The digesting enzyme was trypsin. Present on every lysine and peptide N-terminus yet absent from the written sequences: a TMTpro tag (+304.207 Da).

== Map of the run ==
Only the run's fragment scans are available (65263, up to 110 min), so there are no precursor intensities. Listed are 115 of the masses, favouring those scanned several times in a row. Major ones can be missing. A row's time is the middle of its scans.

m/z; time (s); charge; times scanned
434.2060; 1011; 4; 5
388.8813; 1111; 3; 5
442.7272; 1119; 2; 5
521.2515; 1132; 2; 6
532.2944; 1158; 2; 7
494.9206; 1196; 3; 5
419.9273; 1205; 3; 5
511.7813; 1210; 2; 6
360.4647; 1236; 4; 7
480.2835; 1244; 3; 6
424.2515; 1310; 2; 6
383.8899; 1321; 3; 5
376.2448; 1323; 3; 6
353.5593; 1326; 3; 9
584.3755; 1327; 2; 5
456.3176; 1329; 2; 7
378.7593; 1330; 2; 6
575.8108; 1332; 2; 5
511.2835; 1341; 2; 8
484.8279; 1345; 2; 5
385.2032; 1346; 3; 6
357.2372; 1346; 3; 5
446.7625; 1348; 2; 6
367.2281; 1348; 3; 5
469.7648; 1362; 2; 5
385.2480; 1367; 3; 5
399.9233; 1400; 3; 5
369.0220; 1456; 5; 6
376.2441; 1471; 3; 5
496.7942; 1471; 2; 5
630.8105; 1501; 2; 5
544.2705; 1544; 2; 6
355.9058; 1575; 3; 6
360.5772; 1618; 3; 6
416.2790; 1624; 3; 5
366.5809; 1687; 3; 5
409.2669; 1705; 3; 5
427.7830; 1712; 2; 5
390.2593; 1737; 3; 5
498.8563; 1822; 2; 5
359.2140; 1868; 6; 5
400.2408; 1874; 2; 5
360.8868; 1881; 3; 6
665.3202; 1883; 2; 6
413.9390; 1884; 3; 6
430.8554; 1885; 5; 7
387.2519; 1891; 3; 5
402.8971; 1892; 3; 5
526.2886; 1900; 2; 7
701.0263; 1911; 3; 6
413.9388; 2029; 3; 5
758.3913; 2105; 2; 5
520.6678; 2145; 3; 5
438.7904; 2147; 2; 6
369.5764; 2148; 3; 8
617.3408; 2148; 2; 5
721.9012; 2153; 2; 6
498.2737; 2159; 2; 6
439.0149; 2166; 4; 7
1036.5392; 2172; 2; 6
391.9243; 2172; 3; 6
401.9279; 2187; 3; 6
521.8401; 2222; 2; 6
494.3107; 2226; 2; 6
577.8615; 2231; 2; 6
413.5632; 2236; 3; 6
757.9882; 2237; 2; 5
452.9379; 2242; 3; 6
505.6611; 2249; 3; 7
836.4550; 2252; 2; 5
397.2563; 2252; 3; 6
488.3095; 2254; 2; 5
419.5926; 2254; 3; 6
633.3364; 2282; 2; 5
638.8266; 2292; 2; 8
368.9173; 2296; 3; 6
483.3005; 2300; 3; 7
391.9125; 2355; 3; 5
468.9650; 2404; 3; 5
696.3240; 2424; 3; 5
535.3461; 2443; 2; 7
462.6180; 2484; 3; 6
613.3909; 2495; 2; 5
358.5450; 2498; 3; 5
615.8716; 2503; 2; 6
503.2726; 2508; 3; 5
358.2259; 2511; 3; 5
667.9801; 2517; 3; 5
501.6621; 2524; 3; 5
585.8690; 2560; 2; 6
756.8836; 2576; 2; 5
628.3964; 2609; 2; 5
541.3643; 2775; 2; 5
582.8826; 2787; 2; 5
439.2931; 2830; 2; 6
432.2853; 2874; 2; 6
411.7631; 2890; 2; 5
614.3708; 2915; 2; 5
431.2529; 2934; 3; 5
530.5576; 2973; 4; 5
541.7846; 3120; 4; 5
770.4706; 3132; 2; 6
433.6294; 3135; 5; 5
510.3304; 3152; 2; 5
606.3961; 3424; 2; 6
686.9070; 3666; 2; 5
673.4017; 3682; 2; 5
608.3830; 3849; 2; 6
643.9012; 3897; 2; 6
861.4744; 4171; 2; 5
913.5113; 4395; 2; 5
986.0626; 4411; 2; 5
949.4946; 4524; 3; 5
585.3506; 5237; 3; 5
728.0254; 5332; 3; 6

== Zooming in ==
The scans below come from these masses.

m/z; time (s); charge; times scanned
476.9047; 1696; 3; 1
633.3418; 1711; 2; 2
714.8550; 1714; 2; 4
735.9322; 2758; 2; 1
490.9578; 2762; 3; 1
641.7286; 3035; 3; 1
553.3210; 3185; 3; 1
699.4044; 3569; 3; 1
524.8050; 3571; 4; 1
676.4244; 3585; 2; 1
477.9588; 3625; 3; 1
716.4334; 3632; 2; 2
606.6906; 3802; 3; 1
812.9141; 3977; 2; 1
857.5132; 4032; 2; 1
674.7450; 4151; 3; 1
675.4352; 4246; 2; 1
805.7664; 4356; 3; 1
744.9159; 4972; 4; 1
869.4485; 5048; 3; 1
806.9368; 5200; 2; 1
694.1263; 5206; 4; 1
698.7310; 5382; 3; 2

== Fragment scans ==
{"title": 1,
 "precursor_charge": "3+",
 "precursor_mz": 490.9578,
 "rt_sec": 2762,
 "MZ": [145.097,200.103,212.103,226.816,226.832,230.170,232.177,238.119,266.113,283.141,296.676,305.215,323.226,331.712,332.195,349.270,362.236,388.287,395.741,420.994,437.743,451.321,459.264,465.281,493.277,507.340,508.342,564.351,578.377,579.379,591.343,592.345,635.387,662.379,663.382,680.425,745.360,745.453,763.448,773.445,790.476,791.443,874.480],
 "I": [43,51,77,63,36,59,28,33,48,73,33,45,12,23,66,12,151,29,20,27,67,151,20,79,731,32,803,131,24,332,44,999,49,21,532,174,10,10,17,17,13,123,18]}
Annotated peaks: {"200.10": "internal AQ", "305.22": "intact tag", "331.71": "y4-H2O(2+)", "362.24": "b1", "395.74": "y5-H2O(2+)", "451.32": "y1", "465.28": "a2", "493.28": "b2", "508.34": "y2", "564.35": "a3", "579.38": "y3", "592.35": "b3", "635.39": "a4", "663.38": "b4", "680.43": "y4", "763.45": "a5", "790.48": "y5-H2O", "791.44": "b5", "874.48": "b6-H2O"}
Sequences that fit:
#1 GMVAQTAGK - high

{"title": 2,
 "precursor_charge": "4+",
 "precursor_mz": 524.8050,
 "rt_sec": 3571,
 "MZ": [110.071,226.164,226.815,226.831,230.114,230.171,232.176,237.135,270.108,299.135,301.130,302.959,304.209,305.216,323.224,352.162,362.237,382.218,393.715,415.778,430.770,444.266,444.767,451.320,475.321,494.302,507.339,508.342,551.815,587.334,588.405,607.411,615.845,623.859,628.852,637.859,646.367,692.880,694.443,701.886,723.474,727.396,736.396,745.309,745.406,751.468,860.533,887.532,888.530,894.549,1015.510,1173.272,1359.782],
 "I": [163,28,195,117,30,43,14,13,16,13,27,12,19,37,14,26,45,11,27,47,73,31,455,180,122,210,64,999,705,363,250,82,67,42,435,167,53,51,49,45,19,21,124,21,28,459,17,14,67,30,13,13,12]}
Annotated peaks: {"110.07": "imm H", "226.16": "y1(2+)", "230.11": "internal TQ", "237.14": "internal HV", "301.13": "internal YH", "304.21": "y3(2+)", "305.22": "intact tag", "352.16": "internal HVD", "362.24": "b1", "444.77": "b5(2+)", "451.32": "y1", "475.32": "b2", "494.30": "b6(2+)", "508.34": "y2", "551.82": "b7(2+)", "587.33": "b8(2+)", "588.41": "b3", "607.41": "y3", "628.85": "b9-H2O(2+)", "637.86": "b9(2+)", "692.88": "b10-H2O(2+)", "694.44": "y4", "701.89": "b10(2+)", "723.47": "a4", "736.40": "b11-H2O(2+)", "745.41": "b11(2+)", "751.47": "b4", "860.53": "a5", "888.53": "b5"}
Sequences that fit:
#1 GIIYHVDATQSVGK - high

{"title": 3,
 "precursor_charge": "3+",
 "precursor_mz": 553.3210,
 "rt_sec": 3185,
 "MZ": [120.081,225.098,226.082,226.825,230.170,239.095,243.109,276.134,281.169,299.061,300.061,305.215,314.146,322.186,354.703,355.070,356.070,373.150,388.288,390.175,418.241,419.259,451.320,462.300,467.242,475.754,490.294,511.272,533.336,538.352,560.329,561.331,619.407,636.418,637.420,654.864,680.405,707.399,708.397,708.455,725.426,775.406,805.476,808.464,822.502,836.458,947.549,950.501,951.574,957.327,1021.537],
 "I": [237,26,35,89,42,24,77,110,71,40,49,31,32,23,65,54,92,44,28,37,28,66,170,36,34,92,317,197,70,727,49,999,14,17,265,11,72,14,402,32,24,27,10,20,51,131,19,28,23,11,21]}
Annotated peaks: {"120.08": "imm F", "243.11": "internal QN", "276.13": "internal FQ", "305.22": "intact tag", "314.15": "internal QNA", "390.18": "internal FQN", "419.26": "b1", "451.32": "y1", "462.30": "a2", "490.29": "b2", "533.34": "a3", "538.35": "y2", "561.33": "b3", "619.41": "y3-H2O", "637.42": "y3", "680.41": "a4", "708.40": "b4", "708.46": "y4", "805.48": "y5-NH3", "808.46": "a5", "822.50": "y5", "836.46": "b5", "950.50": "b6", "1021.54": "b7"}
Sequences that fit:
#1 NAAFQNAVSK - high

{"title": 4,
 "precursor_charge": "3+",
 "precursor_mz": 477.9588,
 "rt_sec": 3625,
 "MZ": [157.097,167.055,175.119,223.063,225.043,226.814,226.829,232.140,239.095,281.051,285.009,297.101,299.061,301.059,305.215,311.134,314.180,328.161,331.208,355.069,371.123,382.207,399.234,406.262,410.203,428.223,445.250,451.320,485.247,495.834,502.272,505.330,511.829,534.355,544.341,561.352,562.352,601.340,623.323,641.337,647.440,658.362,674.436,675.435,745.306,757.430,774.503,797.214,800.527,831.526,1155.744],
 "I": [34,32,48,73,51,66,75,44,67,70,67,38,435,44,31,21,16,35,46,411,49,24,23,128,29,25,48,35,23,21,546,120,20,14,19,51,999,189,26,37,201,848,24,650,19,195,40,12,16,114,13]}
Annotated peaks: {"157.10": "internal VG", "175.12": "y1", "232.14": "y2", "305.22": "intact tag", "314.18": "y3-NH3", "328.16": "internal GVGN", "331.21": "y3", "406.26": "b1", "428.22": "y4-NH3", "445.25": "y4", "485.25": "y5-NH3", "502.27": "y5", "505.33": "b2", "534.36": "a3", "544.34": "b3-H2O", "562.35": "b3", "601.34": "y6", "641.34": "y7-NH3", "647.44": "a4", "658.36": "y7", "675.44": "b4", "757.43": "y8", "774.50": "b5", "831.53": "b6"}
Sequences that fit:
#1 TVGIVGVGNVGR - high

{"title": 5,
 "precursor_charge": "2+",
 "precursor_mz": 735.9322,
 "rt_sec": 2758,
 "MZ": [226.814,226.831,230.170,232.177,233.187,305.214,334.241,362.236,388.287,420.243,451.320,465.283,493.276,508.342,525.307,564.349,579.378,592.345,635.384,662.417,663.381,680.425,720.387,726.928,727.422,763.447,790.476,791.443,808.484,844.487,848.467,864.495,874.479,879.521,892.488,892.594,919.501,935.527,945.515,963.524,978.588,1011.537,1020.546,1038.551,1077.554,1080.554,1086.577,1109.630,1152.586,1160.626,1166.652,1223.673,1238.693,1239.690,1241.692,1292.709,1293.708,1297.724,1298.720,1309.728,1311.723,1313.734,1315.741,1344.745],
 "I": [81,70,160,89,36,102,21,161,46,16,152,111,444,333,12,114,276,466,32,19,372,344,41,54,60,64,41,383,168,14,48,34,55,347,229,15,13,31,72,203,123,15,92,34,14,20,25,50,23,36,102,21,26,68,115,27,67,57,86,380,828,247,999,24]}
Same neutral mass as scan 1, at another charge and at about the same time. The peaks in common include that scan's b2, b3, b4, b5, y1, y2, y3 and y4.
Annotated peaks: {"305.21": "intact tag", "334.24": "a1", "362.24": "b1", "451.32": "y1", "465.28": "a2", "493.28": "b2", "508.34": "y2", "564.35": "a3", "579.38": "y3", "592.35": "b3", "635.38": "a4", "662.42": "y4-H2O", "663.38": "b4", "680.43": "y4", "726.93": "prec-H2O(2+)", "727.42": "prec-NH3(2+)", "763.45": "a5", "790.48": "y5-H2O", "791.44": "b5", "808.48": "y5", "864.50": "a6", "874.48": "b6-H2O", "879.52": "y6", "892.49": "b6", "935.53": "a7", "945.52": "b7-H2O", "963.52": "b7", "978.59": "y7", "1020.55": "b8", "1109.63": "y8"}
Sequences that fit:
#1 GMVAQTAGK - high

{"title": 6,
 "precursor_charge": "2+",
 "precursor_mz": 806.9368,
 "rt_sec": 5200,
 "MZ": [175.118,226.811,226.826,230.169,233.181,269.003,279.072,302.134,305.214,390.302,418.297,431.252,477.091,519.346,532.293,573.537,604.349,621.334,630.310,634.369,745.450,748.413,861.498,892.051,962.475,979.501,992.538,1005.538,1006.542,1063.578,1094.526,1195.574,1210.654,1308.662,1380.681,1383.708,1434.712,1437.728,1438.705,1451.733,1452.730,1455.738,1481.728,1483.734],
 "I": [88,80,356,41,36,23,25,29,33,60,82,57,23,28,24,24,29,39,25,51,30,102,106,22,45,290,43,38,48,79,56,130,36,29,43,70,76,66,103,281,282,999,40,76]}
Annotated peaks: {"175.12": "y1", "305.21": "intact tag", "390.30": "a1", "418.30": "b1", "519.35": "b2", "621.33": "y5", "634.37": "b3", "748.41": "b4", "861.50": "b5", "962.48": "y8-NH3", "979.50": "y8", "992.54": "b6", "1063.58": "b7", "1094.53": "y9", "1195.57": "y10"}
Sequences that fit:
#1 LTDNLMAFVER - high

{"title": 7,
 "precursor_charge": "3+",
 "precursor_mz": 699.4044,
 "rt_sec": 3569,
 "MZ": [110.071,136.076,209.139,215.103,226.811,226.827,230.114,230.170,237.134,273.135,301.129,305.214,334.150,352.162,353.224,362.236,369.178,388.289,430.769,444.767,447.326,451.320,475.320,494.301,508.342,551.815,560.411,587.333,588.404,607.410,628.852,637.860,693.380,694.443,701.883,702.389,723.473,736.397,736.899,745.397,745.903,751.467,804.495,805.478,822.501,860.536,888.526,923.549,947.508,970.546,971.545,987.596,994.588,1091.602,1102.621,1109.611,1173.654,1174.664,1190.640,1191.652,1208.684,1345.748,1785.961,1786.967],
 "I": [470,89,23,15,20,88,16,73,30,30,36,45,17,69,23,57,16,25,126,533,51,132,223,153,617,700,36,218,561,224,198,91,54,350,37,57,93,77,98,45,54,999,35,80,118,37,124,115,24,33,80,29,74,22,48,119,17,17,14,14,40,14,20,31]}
The same neutral mass as scan 2, at another charge and at about the same time. Recurring here: that scan's b8(2+), b9(2+), b10(2+), b11(2+), y1, y2, y3 and y4.
Annotated peaks: {"110.07": "imm H", "136.08": "imm Y", "209.14": "internal HV-CO", "215.10": "internal VD", "230.11": "internal TQ", "237.13": "internal HV", "273.14": "internal YH-CO", "301.13": "internal YH", "305.21": "intact tag", "352.16": "internal HVD", "362.24": "b1", "444.77": "b5(2+)", "447.33": "a2", "451.32": "y1", "475.32": "b2", "494.30": "b6(2+)", "508.34": "y2", "551.82": "b7(2+)", "560.41": "a3", "587.33": "b8(2+)", "588.40": "b3", "607.41": "y3", "628.85": "b9-H2O(2+)", "637.86": "b9(2+)", "694.44": "y4", "701.88": "b10(2+)", "702.39": "b10(2+) 13C", "723.47": "a4", "736.40": "b11-H2O(2+)", "736.90": "b11-H2O(2+) 13C", "745.40": "b11(2+)", "745.90": "y11-H2O(2+)", "751.47": "b4", "804.50": "y5-H2O", "805.48": "y5-NH3", "822.50": "y5", "860.54": "a5", "888.53": "b5", "923.55": "y6", "987.60": "b6", "994.59": "y7", "1091.60": "y8-H2O", "1102.62": "b7", "1109.61": "y8", "1173.65": "b8", "1174.66": "b8 13C", "1191.65": "y9-NH3", "1208.68": "y9", "1345.75": "y10"}
Sequences that fit:
#1 GIIYHVDATQSVGK - high

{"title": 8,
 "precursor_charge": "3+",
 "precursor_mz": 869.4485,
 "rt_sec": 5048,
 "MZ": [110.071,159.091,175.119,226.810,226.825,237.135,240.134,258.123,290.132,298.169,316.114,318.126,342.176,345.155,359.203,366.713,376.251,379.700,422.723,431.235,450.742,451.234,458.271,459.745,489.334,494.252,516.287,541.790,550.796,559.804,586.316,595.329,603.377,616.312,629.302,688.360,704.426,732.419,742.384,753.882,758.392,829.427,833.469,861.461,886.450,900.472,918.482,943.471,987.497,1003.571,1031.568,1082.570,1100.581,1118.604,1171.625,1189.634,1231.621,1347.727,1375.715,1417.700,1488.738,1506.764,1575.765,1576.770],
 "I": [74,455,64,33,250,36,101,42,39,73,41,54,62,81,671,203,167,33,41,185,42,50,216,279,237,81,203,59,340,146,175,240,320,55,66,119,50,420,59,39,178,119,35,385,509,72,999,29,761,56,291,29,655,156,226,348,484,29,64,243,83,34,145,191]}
Annotated peaks: {"110.07": "imm H", "159.09": "imm W", "175.12": "y1", "237.14": "internal HV", "258.12": "internal AW", "290.13": "internal WM-CO", "298.17": "y5(2+)", "316.11": "internal EEG", "318.13": "internal WM", "342.18": "y3-NH3", "345.16": "internal SAW", "359.20": "y3", "376.25": "b1", "379.70": "y6(2+)", "458.27": "y4", "489.33": "b2", "494.25": "y9(2+)", "541.79": "y10-H2O(2+)", "550.80": "y10(2+)", "595.33": "y5", "603.38": "b3", "616.31": "y11(2+)", "704.43": "a4", "732.42": "b4", "758.39": "y6", "829.43": "y7", "833.47": "a5", "861.46": "b5", "886.45": "y8", "900.47": "b6-H2O", "918.48": "b6", "987.50": "y9", "1003.57": "a7", "1031.57": "b7", "1082.57": "y10-H2O", "1100.58": "y10", "1118.60": "b8", "1171.63": "b9-H2O", "1189.63": "b9", "1231.62": "y11", "1347.73": "a10", "1375.72": "b10", "1417.70": "y12", "1488.74": "y13", "1506.76": "b11", "1575.77": "y14", "1576.77": "y14 13C"}
Sequences that fit:
#1 ALNEEGISAWMLTGAYHVPSR - high

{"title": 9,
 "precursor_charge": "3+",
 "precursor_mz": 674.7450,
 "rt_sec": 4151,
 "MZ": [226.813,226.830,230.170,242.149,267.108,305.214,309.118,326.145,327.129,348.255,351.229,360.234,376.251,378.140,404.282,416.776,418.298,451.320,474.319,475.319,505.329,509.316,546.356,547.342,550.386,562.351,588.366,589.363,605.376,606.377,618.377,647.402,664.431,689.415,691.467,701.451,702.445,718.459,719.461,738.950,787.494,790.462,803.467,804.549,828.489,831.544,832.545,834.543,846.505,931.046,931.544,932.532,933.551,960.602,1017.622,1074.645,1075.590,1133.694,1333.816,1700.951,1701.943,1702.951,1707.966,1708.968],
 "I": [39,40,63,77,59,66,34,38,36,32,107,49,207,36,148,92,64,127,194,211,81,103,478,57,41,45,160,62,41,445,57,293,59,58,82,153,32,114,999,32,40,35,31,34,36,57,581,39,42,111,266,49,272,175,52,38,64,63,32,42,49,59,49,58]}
Annotated peaks: {"305.21": "intact tag", "418.30": "b1", "474.32": "y6(2+)", "547.34": "b2", "618.38": "b3", "689.42": "b4", "790.46": "b5", "834.54": "y5", "1075.59": "b8", "1133.69": "y8", "1333.82": "y10"}
Sequences that fit:
#1 LEAATVADLGVAKR - fairly high
Probable second peptide in the scan: VANLGSLGDQVNVK (3+, m/z 674.73): y1 451.32, b2 475.32, y2 550.39, b3 589.36, y3 664.43, b4 702.45, b6 846.51

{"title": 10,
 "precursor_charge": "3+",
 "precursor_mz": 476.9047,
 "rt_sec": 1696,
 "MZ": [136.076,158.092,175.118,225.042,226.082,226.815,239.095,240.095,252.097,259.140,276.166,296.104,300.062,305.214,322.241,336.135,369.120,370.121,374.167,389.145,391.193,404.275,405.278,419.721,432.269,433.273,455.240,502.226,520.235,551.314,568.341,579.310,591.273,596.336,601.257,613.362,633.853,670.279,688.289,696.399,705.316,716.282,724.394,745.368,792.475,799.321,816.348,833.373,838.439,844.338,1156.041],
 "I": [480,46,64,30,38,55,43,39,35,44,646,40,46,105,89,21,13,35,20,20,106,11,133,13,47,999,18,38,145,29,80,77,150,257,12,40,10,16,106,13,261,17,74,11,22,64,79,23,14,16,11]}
Annotated peaks: {"136.08": "imm Y", "158.09": "y1-NH3", "175.12": "y1", "259.14": "y2-NH3", "276.17": "y2", "305.21": "intact tag", "374.17": "y3-NH3", "391.19": "y3", "405.28": "a1", "433.27": "b1", "502.23": "y4-H2O", "520.24": "y4", "568.34": "a2", "579.31": "b2-NH3", "591.27": "y5", "596.34": "b2", "688.29": "y6-NH3", "696.40": "a3", "705.32": "y6", "724.39": "b3", "816.35": "y7-NH3", "833.37": "y7", "838.44": "b4"}
Sequences that fit:
#1 QYQNAEDTR - high

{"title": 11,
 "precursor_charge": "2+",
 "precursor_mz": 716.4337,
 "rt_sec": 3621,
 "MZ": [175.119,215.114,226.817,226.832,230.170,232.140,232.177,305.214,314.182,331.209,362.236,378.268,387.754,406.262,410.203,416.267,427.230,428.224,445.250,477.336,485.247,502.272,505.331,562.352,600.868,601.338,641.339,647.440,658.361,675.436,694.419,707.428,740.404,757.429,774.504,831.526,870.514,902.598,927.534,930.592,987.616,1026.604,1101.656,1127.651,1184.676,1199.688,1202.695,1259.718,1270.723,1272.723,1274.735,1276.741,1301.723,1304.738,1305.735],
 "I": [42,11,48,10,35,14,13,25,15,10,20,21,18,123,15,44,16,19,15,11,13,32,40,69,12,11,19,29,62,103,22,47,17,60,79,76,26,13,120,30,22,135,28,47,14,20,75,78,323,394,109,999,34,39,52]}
Same neutral mass as scan 4, in a different charge state and at about the same time. Recurring here: that scan's y1, y2, y3, y4, y5, y6, y7 and y8.
Annotated peaks: {"175.12": "y1", "215.11": "y2-NH3", "232.14": "y2", "305.21": "intact tag", "314.18": "y3-NH3", "331.21": "y3", "378.27": "a1", "406.26": "b1", "428.22": "y4-NH3", "445.25": "y4", "477.34": "a2", "485.25": "y5-NH3", "502.27": "y5", "505.33": "b2", "562.35": "b3", "601.34": "y6", "641.34": "y7-NH3", "647.44": "a4", "658.36": "y7", "675.44": "b4", "707.43": "prec-H2O(2+)", "740.40": "y8-NH3", "757.43": "y8", "774.50": "b5", "831.53": "b6", "870.51": "y9", "902.60": "a7", "927.53": "y10", "930.59": "b7", "987.62": "b8", "1026.60": "y11", "1101.66": "b9"}
Sequences that fit:
#1 TVGIVGVGNVGR - high

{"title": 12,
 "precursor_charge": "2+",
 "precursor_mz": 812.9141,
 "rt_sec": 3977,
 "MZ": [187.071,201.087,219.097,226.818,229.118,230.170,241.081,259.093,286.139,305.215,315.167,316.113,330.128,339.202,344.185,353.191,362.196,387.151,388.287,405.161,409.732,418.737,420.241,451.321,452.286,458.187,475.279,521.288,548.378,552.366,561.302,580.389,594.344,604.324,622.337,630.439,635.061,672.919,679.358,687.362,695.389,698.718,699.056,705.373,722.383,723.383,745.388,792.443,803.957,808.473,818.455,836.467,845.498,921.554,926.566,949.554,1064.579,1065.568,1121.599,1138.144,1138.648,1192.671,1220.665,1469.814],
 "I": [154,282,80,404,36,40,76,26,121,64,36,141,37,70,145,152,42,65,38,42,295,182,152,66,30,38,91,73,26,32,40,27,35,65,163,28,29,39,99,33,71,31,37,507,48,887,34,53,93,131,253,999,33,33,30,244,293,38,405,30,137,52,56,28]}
Annotated peaks: {"187.07": "internal GE", "201.09": "y2-H2O", "219.10": "y2", "229.12": "internal ID", "241.08": "internal EE-H2O", "259.09": "internal EE", "286.14": "internal IDG", "305.22": "intact tag", "316.11": "internal GEE", "330.13": "y3-H2O", "387.15": "y4-H2O", "405.16": "y4", "420.24": "b1", "521.29": "b2", "594.34": "a3", "604.32": "b3-H2O", "622.34": "b3", "695.39": "a4", "705.37": "b4-H2O", "723.38": "b4", "808.47": "a5", "818.46": "b5-H2O", "836.47": "b5", "921.55": "a6", "949.55": "b6", "1064.58": "b7", "1121.60": "b8", "1192.67": "a9", "1220.67": "b9"}
Sequences that fit:
#1 DTTTIIDGVGEEA - high

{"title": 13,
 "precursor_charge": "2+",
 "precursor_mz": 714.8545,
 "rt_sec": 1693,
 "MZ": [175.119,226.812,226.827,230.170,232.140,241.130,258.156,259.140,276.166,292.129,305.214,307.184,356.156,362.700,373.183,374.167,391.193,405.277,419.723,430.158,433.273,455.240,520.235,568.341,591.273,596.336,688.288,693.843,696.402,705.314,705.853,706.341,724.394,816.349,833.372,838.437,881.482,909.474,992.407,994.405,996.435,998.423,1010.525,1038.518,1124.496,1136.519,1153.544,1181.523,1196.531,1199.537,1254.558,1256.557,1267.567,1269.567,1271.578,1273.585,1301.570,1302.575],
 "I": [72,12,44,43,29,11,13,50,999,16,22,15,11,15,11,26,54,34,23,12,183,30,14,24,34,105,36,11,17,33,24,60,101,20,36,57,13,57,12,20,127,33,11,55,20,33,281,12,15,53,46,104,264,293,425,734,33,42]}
The same neutral mass as scan 10, at another charge and at about the same time. Shared peaks include scan 10's b4, y1, y2, y3, y4, y5, y6 and y7.
Annotated peaks: {"175.12": "y1", "258.16": "y2-H2O", "259.14": "y2-NH3", "276.17": "y2", "292.13": "internal YQ", "305.21": "intact tag", "373.18": "y3-H2O", "374.17": "y3-NH3", "391.19": "y3", "405.28": "a1", "430.16": "internal NAED", "433.27": "b1", "520.24": "y4", "568.34": "a2", "591.27": "y5", "596.34": "b2", "688.29": "y6-NH3", "696.40": "a3", "705.31": "y6", "705.85": "prec-H2O(2+)", "706.34": "prec-NH3(2+)", "724.39": "b3", "816.35": "y7-NH3", "833.37": "y7", "838.44": "b4", "881.48": "a5", "909.47": "b5", "996.44": "y8", "1010.53": "a6", "1038.52": "b6", "1136.52": "b7-NH3", "1153.54": "b7"}
Sequences that fit:
#1 QYQNAEDTR - high

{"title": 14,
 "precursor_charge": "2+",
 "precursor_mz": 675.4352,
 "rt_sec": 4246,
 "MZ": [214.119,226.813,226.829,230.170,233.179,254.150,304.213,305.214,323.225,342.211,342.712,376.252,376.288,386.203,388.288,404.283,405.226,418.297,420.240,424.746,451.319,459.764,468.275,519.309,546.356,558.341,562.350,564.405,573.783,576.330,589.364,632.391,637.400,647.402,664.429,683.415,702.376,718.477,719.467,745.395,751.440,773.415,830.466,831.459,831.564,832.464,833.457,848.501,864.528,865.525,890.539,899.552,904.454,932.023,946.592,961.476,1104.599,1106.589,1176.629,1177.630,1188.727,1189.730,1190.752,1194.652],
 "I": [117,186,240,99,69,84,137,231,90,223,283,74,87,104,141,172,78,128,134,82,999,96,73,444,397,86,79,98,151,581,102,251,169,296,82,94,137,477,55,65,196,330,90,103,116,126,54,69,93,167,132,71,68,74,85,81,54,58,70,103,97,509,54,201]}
Annotated peaks: {"305.21": "intact tag", "376.29": "a1", "404.28": "b1", "451.32": "y1", "519.31": "b2", "564.41": "y2", "632.39": "b3", "718.48": "y4", "831.56": "y5", "899.55": "b6", "946.59": "y6"}
Sequences that fit:
#1 VDLPGIK - fairly high
Probable second peptide in the scan: YSFAMGNAAENIK (3+, m/z 675.36): b3 702.38, b4 773.42, b5 904.45, b6 961.48

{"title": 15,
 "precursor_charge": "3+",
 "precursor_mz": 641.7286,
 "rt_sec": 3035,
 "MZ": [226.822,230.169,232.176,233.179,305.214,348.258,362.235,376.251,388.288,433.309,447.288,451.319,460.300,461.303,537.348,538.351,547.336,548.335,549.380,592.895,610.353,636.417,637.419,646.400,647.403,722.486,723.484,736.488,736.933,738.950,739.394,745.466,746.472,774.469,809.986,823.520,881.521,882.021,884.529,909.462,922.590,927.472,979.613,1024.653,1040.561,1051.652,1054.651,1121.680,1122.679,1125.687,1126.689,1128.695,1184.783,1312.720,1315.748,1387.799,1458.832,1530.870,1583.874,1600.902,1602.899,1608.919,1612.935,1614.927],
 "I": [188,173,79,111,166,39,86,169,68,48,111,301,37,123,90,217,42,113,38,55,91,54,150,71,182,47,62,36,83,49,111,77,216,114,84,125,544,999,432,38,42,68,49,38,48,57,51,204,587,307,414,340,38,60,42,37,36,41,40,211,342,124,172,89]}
Annotated peaks: {"305.21": "intact tag", "348.26": "a1", "376.25": "b1", "433.31": "y1-H2O", "447.29": "b2", "451.32": "y1", "549.38": "y4(2+)", "592.90": "y5(2+)", "610.35": "b3", "736.93": "b8(2+)", "738.95": "y7(2+)", "739.39": "b4", "774.47": "y8(2+)", "909.46": "b6-H2O", "927.47": "b6", "1040.56": "b7", "1184.78": "y5"}
Sequences that fit:
#1 AAYESTIKK - fairly high

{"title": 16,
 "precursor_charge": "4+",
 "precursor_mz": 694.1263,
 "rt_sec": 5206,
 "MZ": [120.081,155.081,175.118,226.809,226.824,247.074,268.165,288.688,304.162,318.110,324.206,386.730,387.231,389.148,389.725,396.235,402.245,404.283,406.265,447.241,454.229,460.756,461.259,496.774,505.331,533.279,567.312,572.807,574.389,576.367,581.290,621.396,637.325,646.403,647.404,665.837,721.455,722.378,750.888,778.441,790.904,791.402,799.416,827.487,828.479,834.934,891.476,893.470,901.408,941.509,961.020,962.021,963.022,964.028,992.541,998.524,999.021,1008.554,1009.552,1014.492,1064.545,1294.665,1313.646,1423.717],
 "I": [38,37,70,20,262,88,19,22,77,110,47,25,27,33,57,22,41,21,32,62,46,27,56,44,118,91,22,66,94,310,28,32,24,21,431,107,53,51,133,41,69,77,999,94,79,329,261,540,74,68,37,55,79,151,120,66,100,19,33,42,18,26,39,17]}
Annotated peaks: {"155.08": "internal PG", "175.12": "y1", "247.07": "internal MD", "268.17": "internal PGI", "304.16": "y2", "318.11": "internal AMD", "389.15": "internal AAMD", "406.27": "b1", "454.23": "internal PGIGE", "505.33": "b2", "533.28": "y15(3+)", "567.31": "internal PGIGEI", "572.81": "y10(2+)", "576.37": "b3", "637.33": "y11(2+)", "647.40": "b4", "665.84": "y12(2+)", "722.38": "y13(2+)", "750.89": "y14(2+)", "778.44": "b5", "790.90": "y15-NH3(2+)", "791.40": "y15-NH3(2+) 13C", "799.42": "y15(2+)", "834.93": "y16(2+)", "891.48": "y17(2+)", "893.47": "b6", "901.41": "y8-NH3", "992.54": "b7", "998.52": "y19(2+)", "999.02": "y19(2+) 13C", "1014.49": "y9-NH3", "1313.65": "y12-NH3"}
Sequences that fit:
#1 TVAAMDVLAPGIGEIIGGSQREER - high

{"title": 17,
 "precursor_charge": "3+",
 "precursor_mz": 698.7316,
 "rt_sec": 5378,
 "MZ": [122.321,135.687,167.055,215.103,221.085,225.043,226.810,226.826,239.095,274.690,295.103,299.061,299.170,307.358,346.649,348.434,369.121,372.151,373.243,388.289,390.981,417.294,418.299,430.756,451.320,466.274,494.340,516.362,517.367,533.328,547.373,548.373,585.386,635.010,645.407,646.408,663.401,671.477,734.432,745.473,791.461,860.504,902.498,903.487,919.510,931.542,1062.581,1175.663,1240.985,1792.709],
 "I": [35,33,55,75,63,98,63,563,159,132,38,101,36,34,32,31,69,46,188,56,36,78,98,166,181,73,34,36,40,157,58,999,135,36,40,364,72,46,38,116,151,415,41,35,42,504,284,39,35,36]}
Annotated peaks: {"215.10": "internal VD", "274.69": "y2(2+)", "299.17": "internal IQG", "372.15": "internal QGAD", "418.30": "b1", "451.32": "y1", "533.33": "b2", "548.37": "y2", "646.41": "b3", "663.40": "y3", "734.43": "y4", "745.47": "b4", "791.46": "y5", "860.50": "b5", "902.50": "y6-NH3", "919.51": "y6", "931.54": "b6", "1062.58": "b7", "1175.66": "b8"}
Sequences that fit:
#1 LDLVDAMIQGADPK - high

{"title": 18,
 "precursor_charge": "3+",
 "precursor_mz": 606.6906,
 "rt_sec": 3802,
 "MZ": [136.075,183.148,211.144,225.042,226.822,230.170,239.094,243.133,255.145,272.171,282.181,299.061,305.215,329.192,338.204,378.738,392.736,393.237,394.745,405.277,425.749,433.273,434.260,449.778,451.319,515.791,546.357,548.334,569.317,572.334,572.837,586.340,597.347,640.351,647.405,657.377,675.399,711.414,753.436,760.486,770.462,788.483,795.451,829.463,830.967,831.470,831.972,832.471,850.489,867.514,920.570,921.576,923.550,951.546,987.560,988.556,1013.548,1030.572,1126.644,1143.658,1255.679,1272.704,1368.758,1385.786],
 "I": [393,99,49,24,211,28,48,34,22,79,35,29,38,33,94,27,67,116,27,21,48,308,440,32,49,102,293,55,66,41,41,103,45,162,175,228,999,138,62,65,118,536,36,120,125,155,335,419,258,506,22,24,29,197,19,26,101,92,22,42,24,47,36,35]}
Annotated peaks: {"136.08": "imm Y", "183.15": "internal PI-CO", "211.14": "internal PI", "243.13": "internal IE", "255.15": "y2-NH3", "272.17": "y2", "282.18": "internal PIA", "305.22": "intact tag", "329.19": "y6(2+)", "405.28": "a1", "425.75": "y8-NH3(2+)", "433.27": "b1", "434.26": "y8(2+)", "515.79": "y9(2+)", "546.36": "b2", "569.32": "y5-NH3", "572.33": "y10(2+)", "572.84": "y10(2+) 13C", "586.34": "y5", "640.35": "y6-NH3", "647.41": "a3", "657.38": "y6", "675.40": "b3", "753.44": "y7-NH3", "760.49": "a4", "770.46": "y7", "788.48": "b4", "850.49": "y8-NH3", "867.51": "y8", "923.55": "a5", "951.55": "b5", "1013.55": "y9-NH3", "1030.57": "y9", "1126.64": "y10-NH3", "1143.66": "y10", "1255.68": "y11-NH3", "1272.70": "y11", "1368.76": "y12-NH3", "1385.79": "y12"}
Sequences that fit:
#1 QIEIYPIAGTRPR - high

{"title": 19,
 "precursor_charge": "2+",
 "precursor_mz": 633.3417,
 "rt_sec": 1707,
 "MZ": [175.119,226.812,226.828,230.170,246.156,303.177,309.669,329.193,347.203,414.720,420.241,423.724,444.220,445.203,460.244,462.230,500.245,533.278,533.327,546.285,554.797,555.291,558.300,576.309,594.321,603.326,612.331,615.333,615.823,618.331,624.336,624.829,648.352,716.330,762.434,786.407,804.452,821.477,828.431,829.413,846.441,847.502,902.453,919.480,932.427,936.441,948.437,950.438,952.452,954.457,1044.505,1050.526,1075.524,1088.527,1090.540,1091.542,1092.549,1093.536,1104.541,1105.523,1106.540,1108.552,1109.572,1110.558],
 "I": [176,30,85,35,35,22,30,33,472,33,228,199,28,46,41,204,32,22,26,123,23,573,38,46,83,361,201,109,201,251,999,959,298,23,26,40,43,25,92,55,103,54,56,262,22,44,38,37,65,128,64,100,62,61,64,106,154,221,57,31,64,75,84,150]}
Annotated peaks: {"175.12": "y1", "246.16": "y2", "309.67": "y5(2+)", "329.19": "y3-H2O", "347.20": "y3", "414.72": "y7-H2O(2+)", "420.24": "b1", "423.72": "y7(2+)", "444.22": "y4-H2O", "445.20": "y4-NH3", "460.24": "b5(2+)", "462.23": "y4", "500.25": "internal LDRD", "533.33": "b2", "546.29": "b7(2+)", "618.33": "y5", "624.34": "prec-H2O(2+)", "624.83": "prec-NH3(2+)", "648.35": "b3", "716.33": "y6-NH3", "804.45": "b4", "828.43": "y7-H2O", "829.41": "y7-NH3", "846.44": "y7", "902.45": "b5-NH3", "919.48": "b5"}
Sequences that fit:
#1 DLDRDTAR - high

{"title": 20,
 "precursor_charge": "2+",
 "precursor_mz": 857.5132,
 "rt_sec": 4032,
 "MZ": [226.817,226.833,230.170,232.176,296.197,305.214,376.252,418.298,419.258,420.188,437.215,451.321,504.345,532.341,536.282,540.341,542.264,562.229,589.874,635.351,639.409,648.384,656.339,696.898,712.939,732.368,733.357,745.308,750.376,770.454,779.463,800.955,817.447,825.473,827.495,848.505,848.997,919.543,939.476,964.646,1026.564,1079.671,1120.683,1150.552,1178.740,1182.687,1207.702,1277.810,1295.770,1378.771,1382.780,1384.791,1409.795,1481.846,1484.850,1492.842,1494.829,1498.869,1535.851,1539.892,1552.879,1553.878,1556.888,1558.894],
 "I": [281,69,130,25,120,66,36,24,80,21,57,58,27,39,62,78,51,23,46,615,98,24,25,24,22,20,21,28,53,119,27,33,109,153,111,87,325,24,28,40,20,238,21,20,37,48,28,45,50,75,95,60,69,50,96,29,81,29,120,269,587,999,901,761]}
Annotated peaks: {"305.21": "intact tag", "419.26": "b1", "420.19": "y3-NH3", "437.22": "y3", "504.35": "a2", "532.34": "b2", "536.28": "y4", "540.34": "b4(2+)", "589.87": "b5(2+)", "635.35": "y5", "639.41": "b6(2+)", "648.38": "y8(2+)", "712.94": "b7(2+)", "732.37": "y6-H2O", "733.36": "y6-NH3", "750.38": "y6", "770.45": "b8(2+)", "848.51": "prec-H2O(2+)", "849.00": "prec-NH3(2+)", "964.65": "b3", "1079.67": "b4", "1178.74": "b5", "1182.69": "y7", "1277.81": "b6", "1295.77": "y8", "1539.89": "b8"}
Sequences that fit:
#1 NIKDVVFDR - high

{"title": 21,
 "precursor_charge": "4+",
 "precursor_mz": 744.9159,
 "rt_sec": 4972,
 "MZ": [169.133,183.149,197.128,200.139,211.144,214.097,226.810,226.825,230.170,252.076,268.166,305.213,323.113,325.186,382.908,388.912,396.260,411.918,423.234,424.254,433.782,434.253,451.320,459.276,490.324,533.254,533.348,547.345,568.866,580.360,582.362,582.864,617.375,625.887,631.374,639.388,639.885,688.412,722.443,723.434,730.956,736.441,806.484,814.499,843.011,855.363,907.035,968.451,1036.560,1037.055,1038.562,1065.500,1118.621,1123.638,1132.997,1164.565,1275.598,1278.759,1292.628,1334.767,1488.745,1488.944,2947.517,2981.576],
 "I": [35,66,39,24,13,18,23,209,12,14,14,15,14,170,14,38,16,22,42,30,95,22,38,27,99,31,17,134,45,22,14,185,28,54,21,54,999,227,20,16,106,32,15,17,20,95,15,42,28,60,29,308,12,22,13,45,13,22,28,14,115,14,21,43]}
Annotated peaks: {"169.13": "internal PV-CO", "183.15": "internal PI-CO", "197.13": "internal PV", "211.14": "internal PI", "268.17": "internal PIG", "305.21": "intact tag", "325.19": "internal NPI", "423.23": "y3", "424.25": "internal PVQV", "433.78": "b2(2+)", "434.25": "b1", "490.32": "b3(2+)", "533.25": "y9(2+)", "547.35": "b4(2+)", "582.86": "b5(2+)", "631.37": "b6-NH3(2+)", "639.89": "b6(2+)", "688.41": "b7(2+)", "736.44": "b8-NH3(2+)", "843.01": "b10(2+)", "855.36": "y7", "907.04": "b11(2+)", "968.45": "y8", "1065.50": "y9", "1164.57": "y10", "1275.60": "y11-NH3", "1278.76": "b6", "1292.63": "y11", "1488.75": "y13"}
Sequences that fit:
#1 EKLNANPIPVQVPIGMEDTFR - high

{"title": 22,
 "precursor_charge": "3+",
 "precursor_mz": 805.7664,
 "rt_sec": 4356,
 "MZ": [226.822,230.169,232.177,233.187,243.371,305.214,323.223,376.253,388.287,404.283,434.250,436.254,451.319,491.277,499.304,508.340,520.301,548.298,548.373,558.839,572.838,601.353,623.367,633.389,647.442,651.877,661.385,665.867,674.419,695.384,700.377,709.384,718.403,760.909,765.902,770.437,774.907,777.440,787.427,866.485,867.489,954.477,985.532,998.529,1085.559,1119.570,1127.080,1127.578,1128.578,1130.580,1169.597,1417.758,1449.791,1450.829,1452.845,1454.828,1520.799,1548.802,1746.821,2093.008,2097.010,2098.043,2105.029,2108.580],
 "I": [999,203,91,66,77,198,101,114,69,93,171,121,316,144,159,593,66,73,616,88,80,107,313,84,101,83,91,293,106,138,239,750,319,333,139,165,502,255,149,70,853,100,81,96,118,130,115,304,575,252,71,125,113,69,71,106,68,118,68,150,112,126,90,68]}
Annotated peaks: {"305.21": "intact tag", "434.25": "y5(2+)", "436.25": "b1", "451.32": "y1", "499.30": "b3(2+)", "508.34": "y2", "572.84": "b4(2+)", "601.35": "b5(2+)", "623.37": "y3", "665.87": "b6(2+)", "700.38": "b7-H2O(2+)", "709.38": "b7(2+)", "765.90": "b8-H2O(2+)", "770.44": "y4", "774.91": "b8(2+)", "867.49": "y5", "954.48": "b11(2+)", "998.53": "y6", "1085.56": "y7", "1417.76": "b7", "1520.80": "a8", "1548.80": "b8"}
Sequences that fit:
#1 MKEFGESMPFDGK - high

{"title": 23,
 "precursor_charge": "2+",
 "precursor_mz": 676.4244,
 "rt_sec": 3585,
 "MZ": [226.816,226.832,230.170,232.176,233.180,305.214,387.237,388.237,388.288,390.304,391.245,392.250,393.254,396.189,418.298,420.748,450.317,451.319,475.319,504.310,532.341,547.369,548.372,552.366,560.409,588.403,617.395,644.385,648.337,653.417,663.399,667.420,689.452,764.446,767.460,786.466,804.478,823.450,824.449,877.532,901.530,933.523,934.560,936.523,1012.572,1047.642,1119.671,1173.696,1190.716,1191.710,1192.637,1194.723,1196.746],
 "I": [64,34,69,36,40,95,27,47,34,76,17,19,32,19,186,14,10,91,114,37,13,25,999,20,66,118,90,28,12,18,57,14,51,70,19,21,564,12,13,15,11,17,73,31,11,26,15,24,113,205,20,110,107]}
Annotated peaks: {"305.21": "intact tag", "390.30": "a1", "418.30": "b1", "451.32": "y1", "475.32": "b2", "548.37": "y2", "560.41": "a3", "588.40": "b3", "663.40": "y3", "667.42": "prec-H2O(2+)", "689.45": "b4", "764.45": "y4", "786.47": "b5-H2O", "804.48": "b5", "877.53": "y5", "901.53": "b6", "934.56": "y6"}
Sequences that fit:
#1 LGITDPK - high

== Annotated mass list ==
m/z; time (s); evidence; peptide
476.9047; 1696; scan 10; QYQNAEDTR
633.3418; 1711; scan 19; DLDRDTAR
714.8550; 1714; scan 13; QYQNAEDTR
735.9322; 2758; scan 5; GMVAQTAGK
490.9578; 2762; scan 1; GMVAQTAGK
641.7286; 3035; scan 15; AAYESTIKK
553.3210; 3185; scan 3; NAAFQNAVSK
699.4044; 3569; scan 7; GIIYHVDATQSVGK
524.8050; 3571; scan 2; GIIYHVDATQSVGK
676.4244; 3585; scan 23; LGITDPK
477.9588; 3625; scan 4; TVGIVGVGNVGR
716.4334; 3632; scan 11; TVGIVGVGNVGR
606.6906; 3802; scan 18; QIEIYPIAGTRPR
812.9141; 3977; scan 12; DTTTIIDGVGEEA
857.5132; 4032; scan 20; NIKDVVFDR
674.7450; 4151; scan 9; LEAATVADLGVAKR
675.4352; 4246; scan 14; VDLPGIK
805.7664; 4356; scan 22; MKEFGESMPFDGK
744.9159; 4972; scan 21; EKLNANPIPVQVPIGMEDTFR
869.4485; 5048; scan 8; ALNEEGISAWMLTGAYHVPSR
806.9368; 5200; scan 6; LTDNLMAFVER
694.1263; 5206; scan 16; TVAAMDVLAPGIGEIIGGSQREER
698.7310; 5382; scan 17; LDLVDAMIQGADPK